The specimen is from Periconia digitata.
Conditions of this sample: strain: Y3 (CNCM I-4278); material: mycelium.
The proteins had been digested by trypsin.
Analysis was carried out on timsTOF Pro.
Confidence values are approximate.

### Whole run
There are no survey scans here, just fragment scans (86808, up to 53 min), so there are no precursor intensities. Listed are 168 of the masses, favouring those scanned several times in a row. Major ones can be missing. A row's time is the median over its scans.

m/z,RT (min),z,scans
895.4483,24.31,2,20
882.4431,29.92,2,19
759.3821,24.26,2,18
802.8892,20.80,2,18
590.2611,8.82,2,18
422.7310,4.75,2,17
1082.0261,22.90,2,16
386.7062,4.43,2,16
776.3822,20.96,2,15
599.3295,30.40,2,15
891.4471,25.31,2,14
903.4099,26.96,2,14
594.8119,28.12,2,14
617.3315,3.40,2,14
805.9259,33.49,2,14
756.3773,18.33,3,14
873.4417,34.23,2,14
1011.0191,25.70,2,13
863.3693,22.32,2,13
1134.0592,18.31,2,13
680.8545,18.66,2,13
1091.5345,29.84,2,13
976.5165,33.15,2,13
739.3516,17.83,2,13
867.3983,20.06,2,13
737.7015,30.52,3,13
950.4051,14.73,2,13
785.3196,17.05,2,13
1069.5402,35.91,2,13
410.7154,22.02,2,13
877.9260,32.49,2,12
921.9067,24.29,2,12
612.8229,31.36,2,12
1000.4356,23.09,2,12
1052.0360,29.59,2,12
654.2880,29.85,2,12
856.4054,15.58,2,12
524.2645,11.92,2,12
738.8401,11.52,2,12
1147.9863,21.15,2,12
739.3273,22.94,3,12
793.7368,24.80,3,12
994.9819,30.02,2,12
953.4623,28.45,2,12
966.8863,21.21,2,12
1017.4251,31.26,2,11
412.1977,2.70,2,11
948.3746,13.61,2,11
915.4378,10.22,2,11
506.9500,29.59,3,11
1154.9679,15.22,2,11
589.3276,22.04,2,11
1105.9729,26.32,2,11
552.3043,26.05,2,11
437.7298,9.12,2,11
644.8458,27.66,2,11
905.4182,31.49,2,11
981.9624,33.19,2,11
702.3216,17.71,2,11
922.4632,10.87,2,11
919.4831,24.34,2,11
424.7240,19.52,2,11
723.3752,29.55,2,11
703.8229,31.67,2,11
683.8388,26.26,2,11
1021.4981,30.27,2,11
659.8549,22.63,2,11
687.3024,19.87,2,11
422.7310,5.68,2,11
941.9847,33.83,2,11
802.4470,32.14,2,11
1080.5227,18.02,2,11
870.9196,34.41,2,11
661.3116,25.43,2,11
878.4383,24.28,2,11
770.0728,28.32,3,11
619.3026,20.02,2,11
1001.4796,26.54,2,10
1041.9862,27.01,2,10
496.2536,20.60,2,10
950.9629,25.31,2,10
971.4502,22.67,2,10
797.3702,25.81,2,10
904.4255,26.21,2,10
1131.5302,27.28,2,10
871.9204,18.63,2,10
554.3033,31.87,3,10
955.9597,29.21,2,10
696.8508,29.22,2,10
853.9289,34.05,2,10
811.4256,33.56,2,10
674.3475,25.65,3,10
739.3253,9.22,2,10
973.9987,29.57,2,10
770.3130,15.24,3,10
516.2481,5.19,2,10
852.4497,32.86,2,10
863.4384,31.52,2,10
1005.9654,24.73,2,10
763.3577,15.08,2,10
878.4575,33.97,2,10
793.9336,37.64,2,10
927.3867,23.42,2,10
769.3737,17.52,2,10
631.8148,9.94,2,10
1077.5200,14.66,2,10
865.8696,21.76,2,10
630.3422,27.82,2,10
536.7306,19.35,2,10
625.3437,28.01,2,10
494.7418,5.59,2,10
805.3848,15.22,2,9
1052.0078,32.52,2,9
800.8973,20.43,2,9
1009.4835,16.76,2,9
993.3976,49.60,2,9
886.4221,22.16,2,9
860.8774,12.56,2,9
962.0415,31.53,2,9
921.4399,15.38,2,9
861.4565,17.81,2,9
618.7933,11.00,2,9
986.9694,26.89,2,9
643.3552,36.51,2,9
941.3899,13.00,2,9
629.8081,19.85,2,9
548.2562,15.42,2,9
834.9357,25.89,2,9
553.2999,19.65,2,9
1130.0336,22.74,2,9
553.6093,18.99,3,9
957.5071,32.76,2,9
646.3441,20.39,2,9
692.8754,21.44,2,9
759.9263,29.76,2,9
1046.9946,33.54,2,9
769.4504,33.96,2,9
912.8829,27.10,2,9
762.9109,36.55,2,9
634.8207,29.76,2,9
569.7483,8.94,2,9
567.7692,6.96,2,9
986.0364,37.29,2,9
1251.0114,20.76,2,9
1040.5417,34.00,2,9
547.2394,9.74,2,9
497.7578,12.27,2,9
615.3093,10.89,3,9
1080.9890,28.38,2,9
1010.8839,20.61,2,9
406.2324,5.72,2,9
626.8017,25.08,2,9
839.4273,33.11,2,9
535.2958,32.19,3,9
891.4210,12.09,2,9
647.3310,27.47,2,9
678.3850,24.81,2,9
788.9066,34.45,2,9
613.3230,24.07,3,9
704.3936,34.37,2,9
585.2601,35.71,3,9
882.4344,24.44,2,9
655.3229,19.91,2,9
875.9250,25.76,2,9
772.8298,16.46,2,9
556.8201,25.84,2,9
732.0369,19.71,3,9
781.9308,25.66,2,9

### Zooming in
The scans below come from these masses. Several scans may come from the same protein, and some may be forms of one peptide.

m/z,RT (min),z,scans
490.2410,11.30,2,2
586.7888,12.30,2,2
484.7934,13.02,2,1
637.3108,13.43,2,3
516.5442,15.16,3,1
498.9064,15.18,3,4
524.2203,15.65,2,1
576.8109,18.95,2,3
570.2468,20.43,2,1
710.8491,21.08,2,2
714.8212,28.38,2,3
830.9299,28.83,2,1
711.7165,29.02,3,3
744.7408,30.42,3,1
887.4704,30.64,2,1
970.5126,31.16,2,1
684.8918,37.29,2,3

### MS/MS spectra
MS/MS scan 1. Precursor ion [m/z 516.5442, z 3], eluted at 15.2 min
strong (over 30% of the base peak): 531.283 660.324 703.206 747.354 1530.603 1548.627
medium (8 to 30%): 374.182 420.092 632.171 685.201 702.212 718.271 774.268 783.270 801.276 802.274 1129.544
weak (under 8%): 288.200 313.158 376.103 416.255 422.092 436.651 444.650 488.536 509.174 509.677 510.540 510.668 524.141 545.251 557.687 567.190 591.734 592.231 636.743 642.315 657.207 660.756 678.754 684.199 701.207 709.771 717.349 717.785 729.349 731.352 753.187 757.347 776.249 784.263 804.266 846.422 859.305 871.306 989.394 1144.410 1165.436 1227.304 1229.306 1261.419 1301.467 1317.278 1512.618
Ion assignments: {"747.354": "y6", "660.324": "y5", "531.283": "y4", "1129.544": "y10", "374.182": "y6 2+", "801.276": "b7", "684.199": "b6-H2O", "729.349": "y6-H2O", "642.315": "y5-H2O", "557.687": "b10-H2O 2+", "444.650": "b8 2+", "416.255": "y3", "510.540": "parent-H2O 3+", "509.174": "b9 2+", "846.422": "y7", "678.754": "b12-NH3 2+", "288.200": "y2"}
Top hit: IDHPDAVSEDQLR plus an iron(III) ion in place of three protons (+52.911 Da), site not determined
Conf.: high, 90%
Also possible: n/a
From: Small COPII coat GTPase SAR1 (PDIGIT_LOCUS2613, A0A9W4U484)

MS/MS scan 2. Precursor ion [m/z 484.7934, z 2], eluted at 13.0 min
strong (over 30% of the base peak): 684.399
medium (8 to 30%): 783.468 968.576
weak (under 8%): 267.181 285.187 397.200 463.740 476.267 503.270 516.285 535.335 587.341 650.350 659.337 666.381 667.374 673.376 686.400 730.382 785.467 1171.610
Ion assignments: {"684.399": "y6", "783.468": "y7", "587.341": "y5", "285.187": "b3", "667.374": "y6-NH3", "666.381": "y6-H2O", "267.181": "b3-H2O"}
Top hit: GKVPLEGIR
Conf.: moderate, 80%
Also possible: n/a
From: Small COPII coat GTPase SAR1 (PDIGIT_LOCUS2613, A0A9W4U484), if the peptide is right

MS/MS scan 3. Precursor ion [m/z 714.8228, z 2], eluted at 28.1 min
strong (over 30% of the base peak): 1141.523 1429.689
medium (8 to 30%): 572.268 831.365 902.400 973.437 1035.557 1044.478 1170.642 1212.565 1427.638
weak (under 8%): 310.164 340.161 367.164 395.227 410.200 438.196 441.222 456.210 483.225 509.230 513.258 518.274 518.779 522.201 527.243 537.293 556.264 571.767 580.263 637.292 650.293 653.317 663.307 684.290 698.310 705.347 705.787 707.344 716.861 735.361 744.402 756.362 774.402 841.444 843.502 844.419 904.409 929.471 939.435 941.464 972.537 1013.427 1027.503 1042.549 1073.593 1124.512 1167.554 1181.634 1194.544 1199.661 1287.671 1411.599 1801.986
Ion assignments: {"1141.523": "y10", "831.365": "y6", "902.400": "y7", "973.437": "y8", "1044.478": "y9", "1212.565": "y11", "438.196": "b5-H2O", "509.230": "b6-H2O", "684.290": "y5", "367.164": "b4-H2O", "580.263": "b7-H2O", "1194.544": "y11-H2O", "527.243": "b6", "1124.512": "y10-NH3", "522.201": "internal FENM", "456.210": "b5", "650.293": "y12 2+", "441.222": "y3"}
Top hit: ESAPAAAFENMYK
Conf.: very high, 99%
Also possible: n/a
From: Glutathione hydrolase (PDIGIT_LOCUS14827, A0A9W4UVT7)

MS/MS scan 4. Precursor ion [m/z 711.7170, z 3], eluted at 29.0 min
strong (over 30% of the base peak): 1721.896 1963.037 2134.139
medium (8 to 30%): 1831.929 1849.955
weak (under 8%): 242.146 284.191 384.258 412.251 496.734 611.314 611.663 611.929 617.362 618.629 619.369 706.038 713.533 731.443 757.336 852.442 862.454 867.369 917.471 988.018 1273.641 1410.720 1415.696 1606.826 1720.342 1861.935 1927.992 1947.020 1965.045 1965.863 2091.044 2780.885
Ion assignments: {"1721.896": "y16", "1963.037": "y18", "1849.955": "y17", "1831.929": "y17-H2O", "412.251": "b4", "1410.720": "y13", "284.191": "b3", "706.038": "parent-NH3 3+", "617.362": "y6", "1273.641": "y12", "852.442": "y16-H2O 2+", "384.258": "a4", "242.146": "internal LQ", "1606.826": "y15-H2O"}
Top hit: AVLQPTLHPTSEELSIGNVK
Conf.: high, 90%
Also possible: n/a
From: Small COPII coat GTPase SAR1 (PDIGIT_LOCUS2613, A0A9W4U484)

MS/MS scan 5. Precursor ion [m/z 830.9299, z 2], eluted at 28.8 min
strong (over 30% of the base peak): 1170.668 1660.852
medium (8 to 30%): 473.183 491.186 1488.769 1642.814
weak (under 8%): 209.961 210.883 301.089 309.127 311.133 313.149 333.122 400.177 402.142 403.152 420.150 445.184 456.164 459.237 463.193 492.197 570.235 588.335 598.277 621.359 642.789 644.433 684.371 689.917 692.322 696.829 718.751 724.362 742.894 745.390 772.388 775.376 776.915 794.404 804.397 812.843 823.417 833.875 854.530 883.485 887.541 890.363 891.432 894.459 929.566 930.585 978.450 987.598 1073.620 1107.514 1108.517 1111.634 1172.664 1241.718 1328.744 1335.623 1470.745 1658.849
Ion assignments: {"1170.668": "y12", "1660.852": "parent", "491.186": "b5", "473.183": "b5-H2O", "1488.769": "y15", "463.193": "a5", "333.122": "b3", "1241.718": "y13", "420.150": "b4", "1470.745": "y15-H2O", "1328.744": "y14", "929.566": "y9", "402.142": "b4-H2O", "621.359": "y13 2+", "313.149": "internal APSG", "644.433": "y6", "1073.620": "y11", "570.235": "b6-H2O", "854.530": "y8-H2O"}
Top hit: TAC[Carbamidomethyl]SAPSGGEVALTVLK
Conf.: high, 90%
Also possible: n/a
From: Glutathione hydrolase (PDIGIT_LOCUS14827, A0A9W4UVT7)

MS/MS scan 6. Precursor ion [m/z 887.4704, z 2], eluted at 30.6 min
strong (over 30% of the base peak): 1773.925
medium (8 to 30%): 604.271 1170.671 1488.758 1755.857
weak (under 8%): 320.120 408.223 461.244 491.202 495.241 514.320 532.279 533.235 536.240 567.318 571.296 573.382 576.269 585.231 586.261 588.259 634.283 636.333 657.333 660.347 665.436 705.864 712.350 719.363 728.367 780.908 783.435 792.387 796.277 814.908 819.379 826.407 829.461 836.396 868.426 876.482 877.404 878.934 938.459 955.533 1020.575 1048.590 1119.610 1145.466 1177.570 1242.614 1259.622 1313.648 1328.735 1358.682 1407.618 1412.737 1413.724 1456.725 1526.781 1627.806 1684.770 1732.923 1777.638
Against scan 5, the neutral mass is about 113.08 Da heavier. Recurring here: scan 5's y12, y14 and y15. Shifted by that mass: that scan's b4 to 533.235 (b5 here), b5 to 604.271 (b6 here).
Ion assignments: {"1773.925": "parent", "1170.671": "y12", "604.271": "b6", "1488.758": "y15", "586.261": "b6-H2O", "533.235": "b5", "1627.806": "b17", "1328.735": "y14"}
Top hit: LTAC[Carbamidomethyl]SAPSGGEVALTVLK
Conf.: high, 90%
Also possible: n/a
From: Glutathione hydrolase (PDIGIT_LOCUS14827, A0A9W4UVT7)

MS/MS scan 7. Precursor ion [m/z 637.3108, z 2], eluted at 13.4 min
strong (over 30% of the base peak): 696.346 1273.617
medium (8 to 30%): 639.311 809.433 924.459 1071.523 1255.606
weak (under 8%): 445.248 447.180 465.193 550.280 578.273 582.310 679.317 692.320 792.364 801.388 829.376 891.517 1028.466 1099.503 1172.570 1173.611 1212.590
Ion assignments: {"1273.617": "parent", "696.346": "y7", "1071.523": "y10", "924.459": "y9", "809.433": "y8", "1172.570": "y11", "465.193": "b4", "445.248": "y4", "578.273": "b5", "582.310": "y5", "679.317": "y7-NH3", "447.180": "b4-H2O", "829.376": "b8", "692.320": "b7", "1099.503": "b11", "550.280": "a5", "1028.466": "b10"}
Top hit: TTFDLGGHAQAR
Conf.: very high, 99%
Also possible: n/a
From: Small COPII coat GTPase SAR1 (PDIGIT_LOCUS2613, A0A9W4U484)

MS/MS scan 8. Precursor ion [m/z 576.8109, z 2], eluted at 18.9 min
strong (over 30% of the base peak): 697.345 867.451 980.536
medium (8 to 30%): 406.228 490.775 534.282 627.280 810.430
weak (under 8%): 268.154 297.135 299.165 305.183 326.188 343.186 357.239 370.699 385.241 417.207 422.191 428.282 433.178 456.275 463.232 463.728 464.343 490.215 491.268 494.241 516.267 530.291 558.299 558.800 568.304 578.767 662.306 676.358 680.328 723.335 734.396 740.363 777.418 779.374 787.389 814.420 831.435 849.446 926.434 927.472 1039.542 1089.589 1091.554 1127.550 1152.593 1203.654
Ion assignments: {"867.451": "y8", "697.345": "y6", "980.536": "y9", "810.430": "y7", "490.775": "y9 2+", "406.228": "y4", "534.282": "y5", "428.282": "a5", "305.183": "y3", "516.267": "y5-H2O", "849.446": "y8-H2O", "680.328": "y6-NH3", "568.304": "parent-NH3 2+", "385.241": "internal TLGL", "456.275": "b5"}
Top hit: ATLGLYQTTGK
Conf.: very high, 99%
Also possible: n/a
From: Small COPII coat GTPase SAR1 (PDIGIT_LOCUS2613, A0A9W4U484)

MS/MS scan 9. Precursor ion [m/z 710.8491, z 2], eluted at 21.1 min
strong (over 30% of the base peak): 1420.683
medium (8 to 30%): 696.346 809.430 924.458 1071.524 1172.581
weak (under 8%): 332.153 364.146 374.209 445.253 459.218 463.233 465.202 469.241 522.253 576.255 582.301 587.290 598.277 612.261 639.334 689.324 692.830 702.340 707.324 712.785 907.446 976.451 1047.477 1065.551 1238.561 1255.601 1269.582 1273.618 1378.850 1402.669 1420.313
Relative to scan 7, the neutral mass is about 147.08 Da heavier. The peaks in common include that scan's y4, y5, y7, y8, y9, y10 and y11. Moved by the same mass: scan 7's b4 to 612.261 (b5 here), b8 to 976.451 (b9 here).
Ion assignments: {"1420.683": "parent", "809.430": "y8", "696.346": "y7", "1172.581": "y11", "924.458": "y9", "1071.524": "y10", "582.301": "y5", "1273.618": "y12", "639.334": "y6", "612.261": "b5", "445.253": "y4", "364.146": "internal TFD", "1255.601": "y12-H2O", "332.153": "b3-H2O", "707.324": "b6-H2O", "907.446": "y9-NH3", "702.340": "parent-NH3 2+", "1047.477": "b10", "976.451": "b9", "374.209": "y3"}
Top hit: FTTFDLGGHAQAR
Conf.: very high, 99%
Also possible: n/a
From: Small COPII coat GTPase SAR1 (PDIGIT_LOCUS2613, A0A9W4U484)

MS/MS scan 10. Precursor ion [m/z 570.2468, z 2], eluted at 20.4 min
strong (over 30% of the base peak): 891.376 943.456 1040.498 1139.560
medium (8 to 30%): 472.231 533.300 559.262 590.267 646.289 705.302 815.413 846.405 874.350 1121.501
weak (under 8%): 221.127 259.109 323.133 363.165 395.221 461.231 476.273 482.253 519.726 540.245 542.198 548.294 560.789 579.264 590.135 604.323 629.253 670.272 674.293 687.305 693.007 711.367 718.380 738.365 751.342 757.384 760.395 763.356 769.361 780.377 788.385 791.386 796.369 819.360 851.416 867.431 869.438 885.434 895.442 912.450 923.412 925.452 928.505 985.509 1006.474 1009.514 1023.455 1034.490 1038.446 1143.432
Ion assignments: {"891.376": "y7", "705.302": "y6", "590.267": "y5", "874.350": "y7-NH3", "519.726": "y8 2+", "221.127": "a2", "461.231": "y4", "1038.446": "y8"}
Top hit: TFWDEQEGK
Conf.: high, 85%
Also possible: n/a
From: Glutathione hydrolase (PDIGIT_LOCUS14827, A0A9W4UVT7)

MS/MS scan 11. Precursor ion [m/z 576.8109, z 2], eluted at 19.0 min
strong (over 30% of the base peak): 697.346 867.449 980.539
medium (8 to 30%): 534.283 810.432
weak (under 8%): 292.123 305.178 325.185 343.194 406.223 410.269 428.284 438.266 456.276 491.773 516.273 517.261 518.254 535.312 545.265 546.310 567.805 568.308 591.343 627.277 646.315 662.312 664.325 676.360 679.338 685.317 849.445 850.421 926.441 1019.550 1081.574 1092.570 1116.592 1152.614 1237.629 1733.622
Same precursor as scan 8 and at about the same time. Recurring here: that scan's b5, y3, y4, y5, y6, y7, y8 and y9.
Ion assignments: {"867.449": "y8", "697.346": "y6", "980.539": "y9", "810.432": "y7", "534.283": "y5", "406.223": "y4", "850.421": "y8-NH3", "517.261": "y5-NH3", "1152.614": "parent", "343.194": "b4", "1081.574": "y10", "516.273": "y5-H2O", "428.284": "a5", "679.338": "y6-H2O", "567.805": "parent-H2O 2+", "325.185": "b4-H2O", "849.445": "y8-H2O", "456.276": "b5", "438.266": "b5-H2O", "305.178": "y3"}
Top hit: ATLGLYQTTGK
Conf.: very high, 99%
Also possible: n/a
From: Small COPII coat GTPase SAR1 (PDIGIT_LOCUS2613, A0A9W4U484)

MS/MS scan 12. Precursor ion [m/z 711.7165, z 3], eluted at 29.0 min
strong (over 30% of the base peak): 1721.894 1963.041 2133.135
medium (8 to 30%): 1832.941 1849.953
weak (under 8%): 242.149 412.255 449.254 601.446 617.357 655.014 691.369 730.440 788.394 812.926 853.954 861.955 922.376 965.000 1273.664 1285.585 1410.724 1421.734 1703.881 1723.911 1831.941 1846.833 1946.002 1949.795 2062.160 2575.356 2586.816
The same precursor as scan 4 and at about the same time. Shared peaks include scan 4's b4, y6, y12, y13, y16, y17 and y18.
Ion assignments: {"1721.894": "y16", "1963.041": "y18", "2133.135": "parent", "1832.941": "y17-NH3", "1849.953": "y17", "617.357": "y6", "1831.941": "y17-H2O", "1273.664": "y12", "1410.724": "y13", "412.255": "b4", "1703.881": "y16-H2O", "1946.002": "y18-NH3", "655.014": "y18 3+", "730.440": "y7", "242.149": "internal LQ", "812.926": "y15 2+"}
Top hit: AVLQPTLHPTSEELSIGNVK
Conf.: high, 90%
Also possible: n/a
From: Small COPII coat GTPase SAR1 (PDIGIT_LOCUS2613, A0A9W4U484)

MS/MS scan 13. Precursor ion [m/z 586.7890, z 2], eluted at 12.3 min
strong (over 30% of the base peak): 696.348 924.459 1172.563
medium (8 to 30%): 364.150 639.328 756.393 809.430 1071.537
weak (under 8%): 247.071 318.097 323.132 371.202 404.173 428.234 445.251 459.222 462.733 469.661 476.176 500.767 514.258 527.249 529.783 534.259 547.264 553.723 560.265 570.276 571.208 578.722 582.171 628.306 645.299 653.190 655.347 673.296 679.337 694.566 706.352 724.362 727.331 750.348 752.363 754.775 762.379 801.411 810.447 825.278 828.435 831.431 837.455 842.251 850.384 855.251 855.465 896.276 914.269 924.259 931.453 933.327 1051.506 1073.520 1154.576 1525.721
Relative to scan 7, the neutral mass is about 101.04 Da lighter. Recurring here: scan 7's y4, y7, y8, y9 and y10. Moved by the same mass: that scan's b4 to 364.150 (b3 here).
Ion assignments: {"696.348": "y7", "924.459": "y9", "809.430": "y8", "639.328": "y6", "1071.537": "y10", "364.150": "b3", "445.251": "y4", "679.337": "y7-NH3", "462.733": "y9 2+", "534.259": "b5", "459.222": "b4-H2O"}
Top hit: TFDLGGHAQAR
Conf.: very high, 99%
Also possible: n/a
From: Small COPII coat GTPase SAR1 (PDIGIT_LOCUS2613, A0A9W4U484)

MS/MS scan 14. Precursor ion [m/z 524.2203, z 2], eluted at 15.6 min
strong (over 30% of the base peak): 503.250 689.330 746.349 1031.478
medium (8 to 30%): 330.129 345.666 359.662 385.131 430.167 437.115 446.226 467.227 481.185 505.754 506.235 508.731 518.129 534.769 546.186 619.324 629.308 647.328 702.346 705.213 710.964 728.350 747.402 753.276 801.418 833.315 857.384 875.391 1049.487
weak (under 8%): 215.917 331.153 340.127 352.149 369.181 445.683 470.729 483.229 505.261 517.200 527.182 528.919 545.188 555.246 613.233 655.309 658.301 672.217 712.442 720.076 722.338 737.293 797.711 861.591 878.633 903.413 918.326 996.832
Ion assignments: {"503.250": "y5", "746.349": "y7", "689.330": "y6", "857.384": "y8-H2O", "875.391": "y8", "728.350": "y7-H2O", "527.182": "b5-H2O"}
Top hit: GDEGWGVDGR
Conf.: high, 90%
Also possible: n/a
From: Glutathione hydrolase (PDIGIT_LOCUS14827, A0A9W4UVT7)

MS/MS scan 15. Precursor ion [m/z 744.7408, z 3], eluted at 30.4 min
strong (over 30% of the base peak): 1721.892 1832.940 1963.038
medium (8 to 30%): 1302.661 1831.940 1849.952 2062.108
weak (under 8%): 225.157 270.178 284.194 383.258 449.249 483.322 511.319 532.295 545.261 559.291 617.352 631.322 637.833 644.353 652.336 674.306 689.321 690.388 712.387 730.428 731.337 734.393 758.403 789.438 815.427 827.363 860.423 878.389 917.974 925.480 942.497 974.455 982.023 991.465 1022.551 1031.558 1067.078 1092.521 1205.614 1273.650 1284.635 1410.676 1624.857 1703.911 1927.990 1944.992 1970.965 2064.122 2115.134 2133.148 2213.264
Against scan 4, this peptide measures about 99.07 Da heavier. Recurring here: that scan's y6, y12, y16, y17 and y18. Moved by the same mass: that scan's b3 to 383.258 (b4 here), b4 to 511.319 (b5 here).
Ion assignments: {"1721.892": "y16", "1963.038": "y18", "1832.940": "y17-NH3", "2062.108": "y19", "1849.952": "y17", "1831.940": "y17-H2O", "2133.148": "y20", "1273.650": "y12", "511.319": "b5", "982.023": "y18 2+", "1067.078": "y20 2+", "383.258": "b4", "925.480": "y17 2+", "270.178": "b3", "1703.911": "y16-H2O", "1624.857": "y15", "617.352": "y6", "449.249": "internal PTLH", "483.322": "a5", "1022.551": "y19-H2O 2+", "1031.558": "y19 2+", "2115.134": "y20-H2O", "730.428": "y7", "284.194": "internal AVL"}
Top hit: VAVLQPTLHPTSEELSIGNVK
Conf.: high, 90%
Also possible: n/a
From: Small COPII coat GTPase SAR1 (PDIGIT_LOCUS2613, A0A9W4U484)
Apparently also in the isolation window: GEPITLFGEGPSER [z=2] - y5 545.261, y6 674.306, b7 758.403, b8 815.427, y8 878.389, y10 1092.521, y11 1205.614, y12 1302.661

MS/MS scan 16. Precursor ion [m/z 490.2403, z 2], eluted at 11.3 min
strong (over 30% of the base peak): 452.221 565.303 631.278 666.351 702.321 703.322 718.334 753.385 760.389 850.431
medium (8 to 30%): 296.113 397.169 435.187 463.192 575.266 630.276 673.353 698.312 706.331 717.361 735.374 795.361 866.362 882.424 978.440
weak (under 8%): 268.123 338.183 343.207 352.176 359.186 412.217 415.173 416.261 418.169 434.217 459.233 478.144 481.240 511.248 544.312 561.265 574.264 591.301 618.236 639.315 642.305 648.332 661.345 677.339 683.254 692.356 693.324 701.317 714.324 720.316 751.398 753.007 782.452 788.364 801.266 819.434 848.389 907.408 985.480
Ion assignments: {"753.385": "y6", "452.221": "y3", "565.303": "y4", "666.351": "y5", "850.431": "y7", "735.374": "y6-H2O", "397.169": "b4-H2O", "648.332": "y5-H2O", "481.240": "parent-H2O 2+", "338.183": "y2", "642.305": "b6", "415.173": "b4"}
Top hit: EPSTINYR
Conf.: very high, 99%
Also possible: n/a
From: Glutathione hydrolase (PDIGIT_LOCUS14827, A0A9W4UVT7)

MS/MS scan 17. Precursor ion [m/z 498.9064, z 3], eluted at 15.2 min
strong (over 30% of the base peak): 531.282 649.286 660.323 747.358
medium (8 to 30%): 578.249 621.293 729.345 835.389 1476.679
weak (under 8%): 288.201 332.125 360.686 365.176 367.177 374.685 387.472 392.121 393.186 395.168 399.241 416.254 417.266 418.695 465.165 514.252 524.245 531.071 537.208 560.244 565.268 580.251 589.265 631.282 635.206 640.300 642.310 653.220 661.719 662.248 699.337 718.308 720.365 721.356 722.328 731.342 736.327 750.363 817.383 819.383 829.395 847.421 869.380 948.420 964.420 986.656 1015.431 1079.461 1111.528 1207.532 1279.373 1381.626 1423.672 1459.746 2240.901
Against scan 1, the neutral mass is about 52.91 Da lighter. Shared peaks include that scan's y2, y3, y4, y5 and y6.
Ion assignments: {"747.358": "y6", "649.286": "b6", "531.282": "y4", "660.323": "y5", "729.345": "y6-H2O", "621.293": "a6", "835.389": "b8", "578.249": "b5", "817.383": "b8-H2O", "416.254": "y3", "631.282": "b6-H2O", "1381.626": "y12", "399.241": "y3-NH3", "1207.532": "b11", "1111.528": "y10-H2O", "365.176": "y6-H2O 2+", "642.310": "y5-H2O", "964.420": "b9", "514.252": "y4-NH3", "1079.461": "b10", "288.201": "y2", "565.268": "y10 2+", "465.165": "internal DHPD", "829.395": "y7-NH3", "560.244": "b5-H2O", "374.685": "b7 2+"}
Top hit: IDHPDAVSEDQLR
Conf.: very high, 99%
Also possible: n/a
From: Small COPII coat GTPase SAR1 (PDIGIT_LOCUS2613, A0A9W4U484)

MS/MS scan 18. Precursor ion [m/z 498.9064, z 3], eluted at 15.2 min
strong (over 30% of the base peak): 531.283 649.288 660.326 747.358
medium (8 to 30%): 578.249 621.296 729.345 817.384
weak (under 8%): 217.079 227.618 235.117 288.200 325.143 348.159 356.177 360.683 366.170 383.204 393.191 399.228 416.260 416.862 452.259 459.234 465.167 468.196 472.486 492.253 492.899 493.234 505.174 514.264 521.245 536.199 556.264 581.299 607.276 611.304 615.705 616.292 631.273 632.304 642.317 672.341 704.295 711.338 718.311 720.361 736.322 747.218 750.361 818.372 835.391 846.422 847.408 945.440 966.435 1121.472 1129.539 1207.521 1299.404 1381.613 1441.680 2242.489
The same precursor as scan 17 and at about the same time. Recurring here: that scan's b8, b11, y2, y3, y4, y5, y6 and y12.
Ion assignments: {"747.358": "y6", "649.288": "b6", "531.283": "y4", "660.326": "y5", "729.345": "y6-H2O", "621.296": "a6", "578.249": "b5", "817.384": "b8-H2O", "366.170": "b3", "642.317": "y5-H2O", "416.260": "y3", "835.391": "b8", "1381.613": "y12", "493.234": "parent-NH3 3+", "631.273": "b6-H2O", "288.200": "y2", "492.899": "parent-H2O 3+", "1129.539": "y10", "846.422": "y7", "556.264": "y10-H2O 2+", "348.159": "b3-H2O", "465.167": "internal DHPD", "217.079": "internal SE", "235.117": "internal HP", "325.143": "b6 2+", "514.264": "y4-NH3", "1207.521": "b11", "459.234": "y8 2+", "399.228": "y3-NH3"}
Top hit: IDHPDAVSEDQLR
Conf.: very high, 99%
Also possible: n/a
From: Small COPII coat GTPase SAR1 (PDIGIT_LOCUS2613, A0A9W4U484)

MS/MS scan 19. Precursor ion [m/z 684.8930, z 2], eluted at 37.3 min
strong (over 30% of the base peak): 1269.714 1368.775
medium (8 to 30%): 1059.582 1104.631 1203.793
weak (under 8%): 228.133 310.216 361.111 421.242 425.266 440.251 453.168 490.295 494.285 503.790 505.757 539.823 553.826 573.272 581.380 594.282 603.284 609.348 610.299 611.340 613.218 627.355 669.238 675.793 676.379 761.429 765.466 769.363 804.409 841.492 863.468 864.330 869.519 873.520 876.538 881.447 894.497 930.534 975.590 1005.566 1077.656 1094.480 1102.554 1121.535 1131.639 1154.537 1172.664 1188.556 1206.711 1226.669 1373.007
Ion assignments: {"1269.714": "y11", "1059.582": "y9", "1104.631": "b10", "1172.664": "y10", "930.534": "y8", "765.466": "b7", "975.590": "b9", "421.242": "b4-H2O", "676.379": "parent-NH3 2+", "310.216": "b3", "873.520": "y7"}
Top hit: VPLEGIRPIEVF
Conf.: very high, 99%
Also possible: n/a
From: Small COPII coat GTPase SAR1 (PDIGIT_LOCUS2613, A0A9W4U484)

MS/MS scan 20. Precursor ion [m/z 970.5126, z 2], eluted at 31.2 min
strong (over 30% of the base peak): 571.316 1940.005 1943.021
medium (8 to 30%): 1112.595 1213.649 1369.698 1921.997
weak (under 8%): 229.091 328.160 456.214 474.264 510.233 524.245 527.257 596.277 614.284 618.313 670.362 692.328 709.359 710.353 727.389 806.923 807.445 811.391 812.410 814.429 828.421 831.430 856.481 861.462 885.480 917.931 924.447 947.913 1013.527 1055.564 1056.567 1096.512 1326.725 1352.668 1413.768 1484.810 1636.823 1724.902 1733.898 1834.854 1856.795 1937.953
Ion assignments: {"1940.005": "parent", "571.316": "y5", "1112.595": "y12", "1369.698": "b15", "1213.649": "y13", "885.480": "y9", "1056.567": "b11 iso1", "1055.564": "b11", "709.359": "b7-H2O", "828.421": "b8", "614.284": "b6", "814.429": "y8", "527.257": "b5", "456.214": "b4", "510.233": "b5-NH3", "1326.725": "y14", "1484.810": "y16", "596.277": "b6-H2O", "474.264": "y4", "1413.768": "y15", "856.481": "y18 2+", "229.091": "b2", "328.160": "b3", "924.447": "b10-H2O", "811.391": "b8-NH3", "1352.668": "b15-NH3", "806.923": "y17 2+", "710.353": "b7-NH3"}
Top hit: NNVQASITGGLASGVPGELR
Conf.: very high, 99%
Also possible: n/a
From: Glutathione hydrolase (PDIGIT_LOCUS14827, A0A9W4UVT7)

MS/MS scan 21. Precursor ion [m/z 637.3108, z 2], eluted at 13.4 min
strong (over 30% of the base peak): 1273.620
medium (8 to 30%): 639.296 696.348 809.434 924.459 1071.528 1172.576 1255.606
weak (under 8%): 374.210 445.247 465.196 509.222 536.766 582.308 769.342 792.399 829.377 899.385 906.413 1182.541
Same precursor as scan 7 and at about the same time. Shared peaks include that scan's b8, y4, y5, y7, y8, y9, y10 and y11.
Ion assignments: {"1273.620": "parent", "696.348": "y7", "1071.528": "y10", "809.434": "y8", "924.459": "y9", "1172.576": "y11", "582.308": "y5", "465.196": "b4", "445.247": "y4", "374.210": "y3", "829.377": "b8"}
Top hit: TTFDLGGHAQAR
Conf.: very high, 99%
Also possible: n/a
From: Small COPII coat GTPase SAR1 (PDIGIT_LOCUS2613, A0A9W4U484)

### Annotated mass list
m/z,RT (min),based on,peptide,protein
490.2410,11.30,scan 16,EPSTINYR,Glutathione hydrolase (A0A9W4UVT7)
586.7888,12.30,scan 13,TFDLGGHAQAR,Small COPII coat GTPase SAR1 (A0A9W4U484)
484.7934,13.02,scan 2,GKVPLEGIR (uncertain),"Small COPII coat GTPase SAR1 (A0A9W4U484), if the peptide is right"
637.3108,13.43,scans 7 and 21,TTFDLGGHAQAR,Small COPII coat GTPase SAR1 (A0A9W4U484)
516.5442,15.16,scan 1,"IDHPDAVSEDQLR plus an iron(III) ion in place of three protons (+52.911 Da), site not determined",Small COPII coat GTPase SAR1 (A0A9W4U484)
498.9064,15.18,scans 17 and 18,IDHPDAVSEDQLR,Small COPII coat GTPase SAR1 (A0A9W4U484)
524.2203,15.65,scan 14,GDEGWGVDGR,Glutathione hydrolase (A0A9W4UVT7)
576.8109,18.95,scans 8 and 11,ATLGLYQTTGK,Small COPII coat GTPase SAR1 (A0A9W4U484)
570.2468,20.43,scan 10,TFWDEQEGK,Glutathione hydrolase (A0A9W4UVT7)
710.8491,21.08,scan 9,FTTFDLGGHAQAR,Small COPII coat GTPase SAR1 (A0A9W4U484)
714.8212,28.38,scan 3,ESAPAAAFENMYK,Glutathione hydrolase (A0A9W4UVT7)
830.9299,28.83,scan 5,TAC[Carbamidomethyl]SAPSGGEVALTVLK,Glutathione hydrolase (A0A9W4UVT7)
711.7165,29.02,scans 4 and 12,AVLQPTLHPTSEELSIGNVK,Small COPII coat GTPase SAR1 (A0A9W4U484)
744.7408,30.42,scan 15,VAVLQPTLHPTSEELSIGNVK,Small COPII coat GTPase SAR1 (A0A9W4U484)
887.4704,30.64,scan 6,LTAC[Carbamidomethyl]SAPSGGEVALTVLK,Glutathione hydrolase (A0A9W4UVT7)
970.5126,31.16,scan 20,NNVQASITGGLASGVPGELR,Glutathione hydrolase (A0A9W4UVT7)
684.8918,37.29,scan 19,VPLEGIRPIEVF,Small COPII coat GTPase SAR1 (A0A9W4U484)

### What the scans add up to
- Scans 1, 4, 7, 8, 9, 11, 12, 13, 15, 17, 18, 19 and 21: 8 peptides of Small COPII coat GTPase SAR1 (PDIGIT_LOCUS2613, A0A9W4U484). These scans cover residues 118-151, 204-227 and 230-241 of its 262 residues. Scan 2 may belong here too.
- Scans 3, 5, 6, 10, 14, 16 and 20: 7 peptides of Glutathione hydrolase (PDIGIT_LOCUS14827, A0A9W4UVT7). These scans cover residues 193-225, 351-358, 362-379, 1008-1016 and 1033-1042 of its 1082 residues.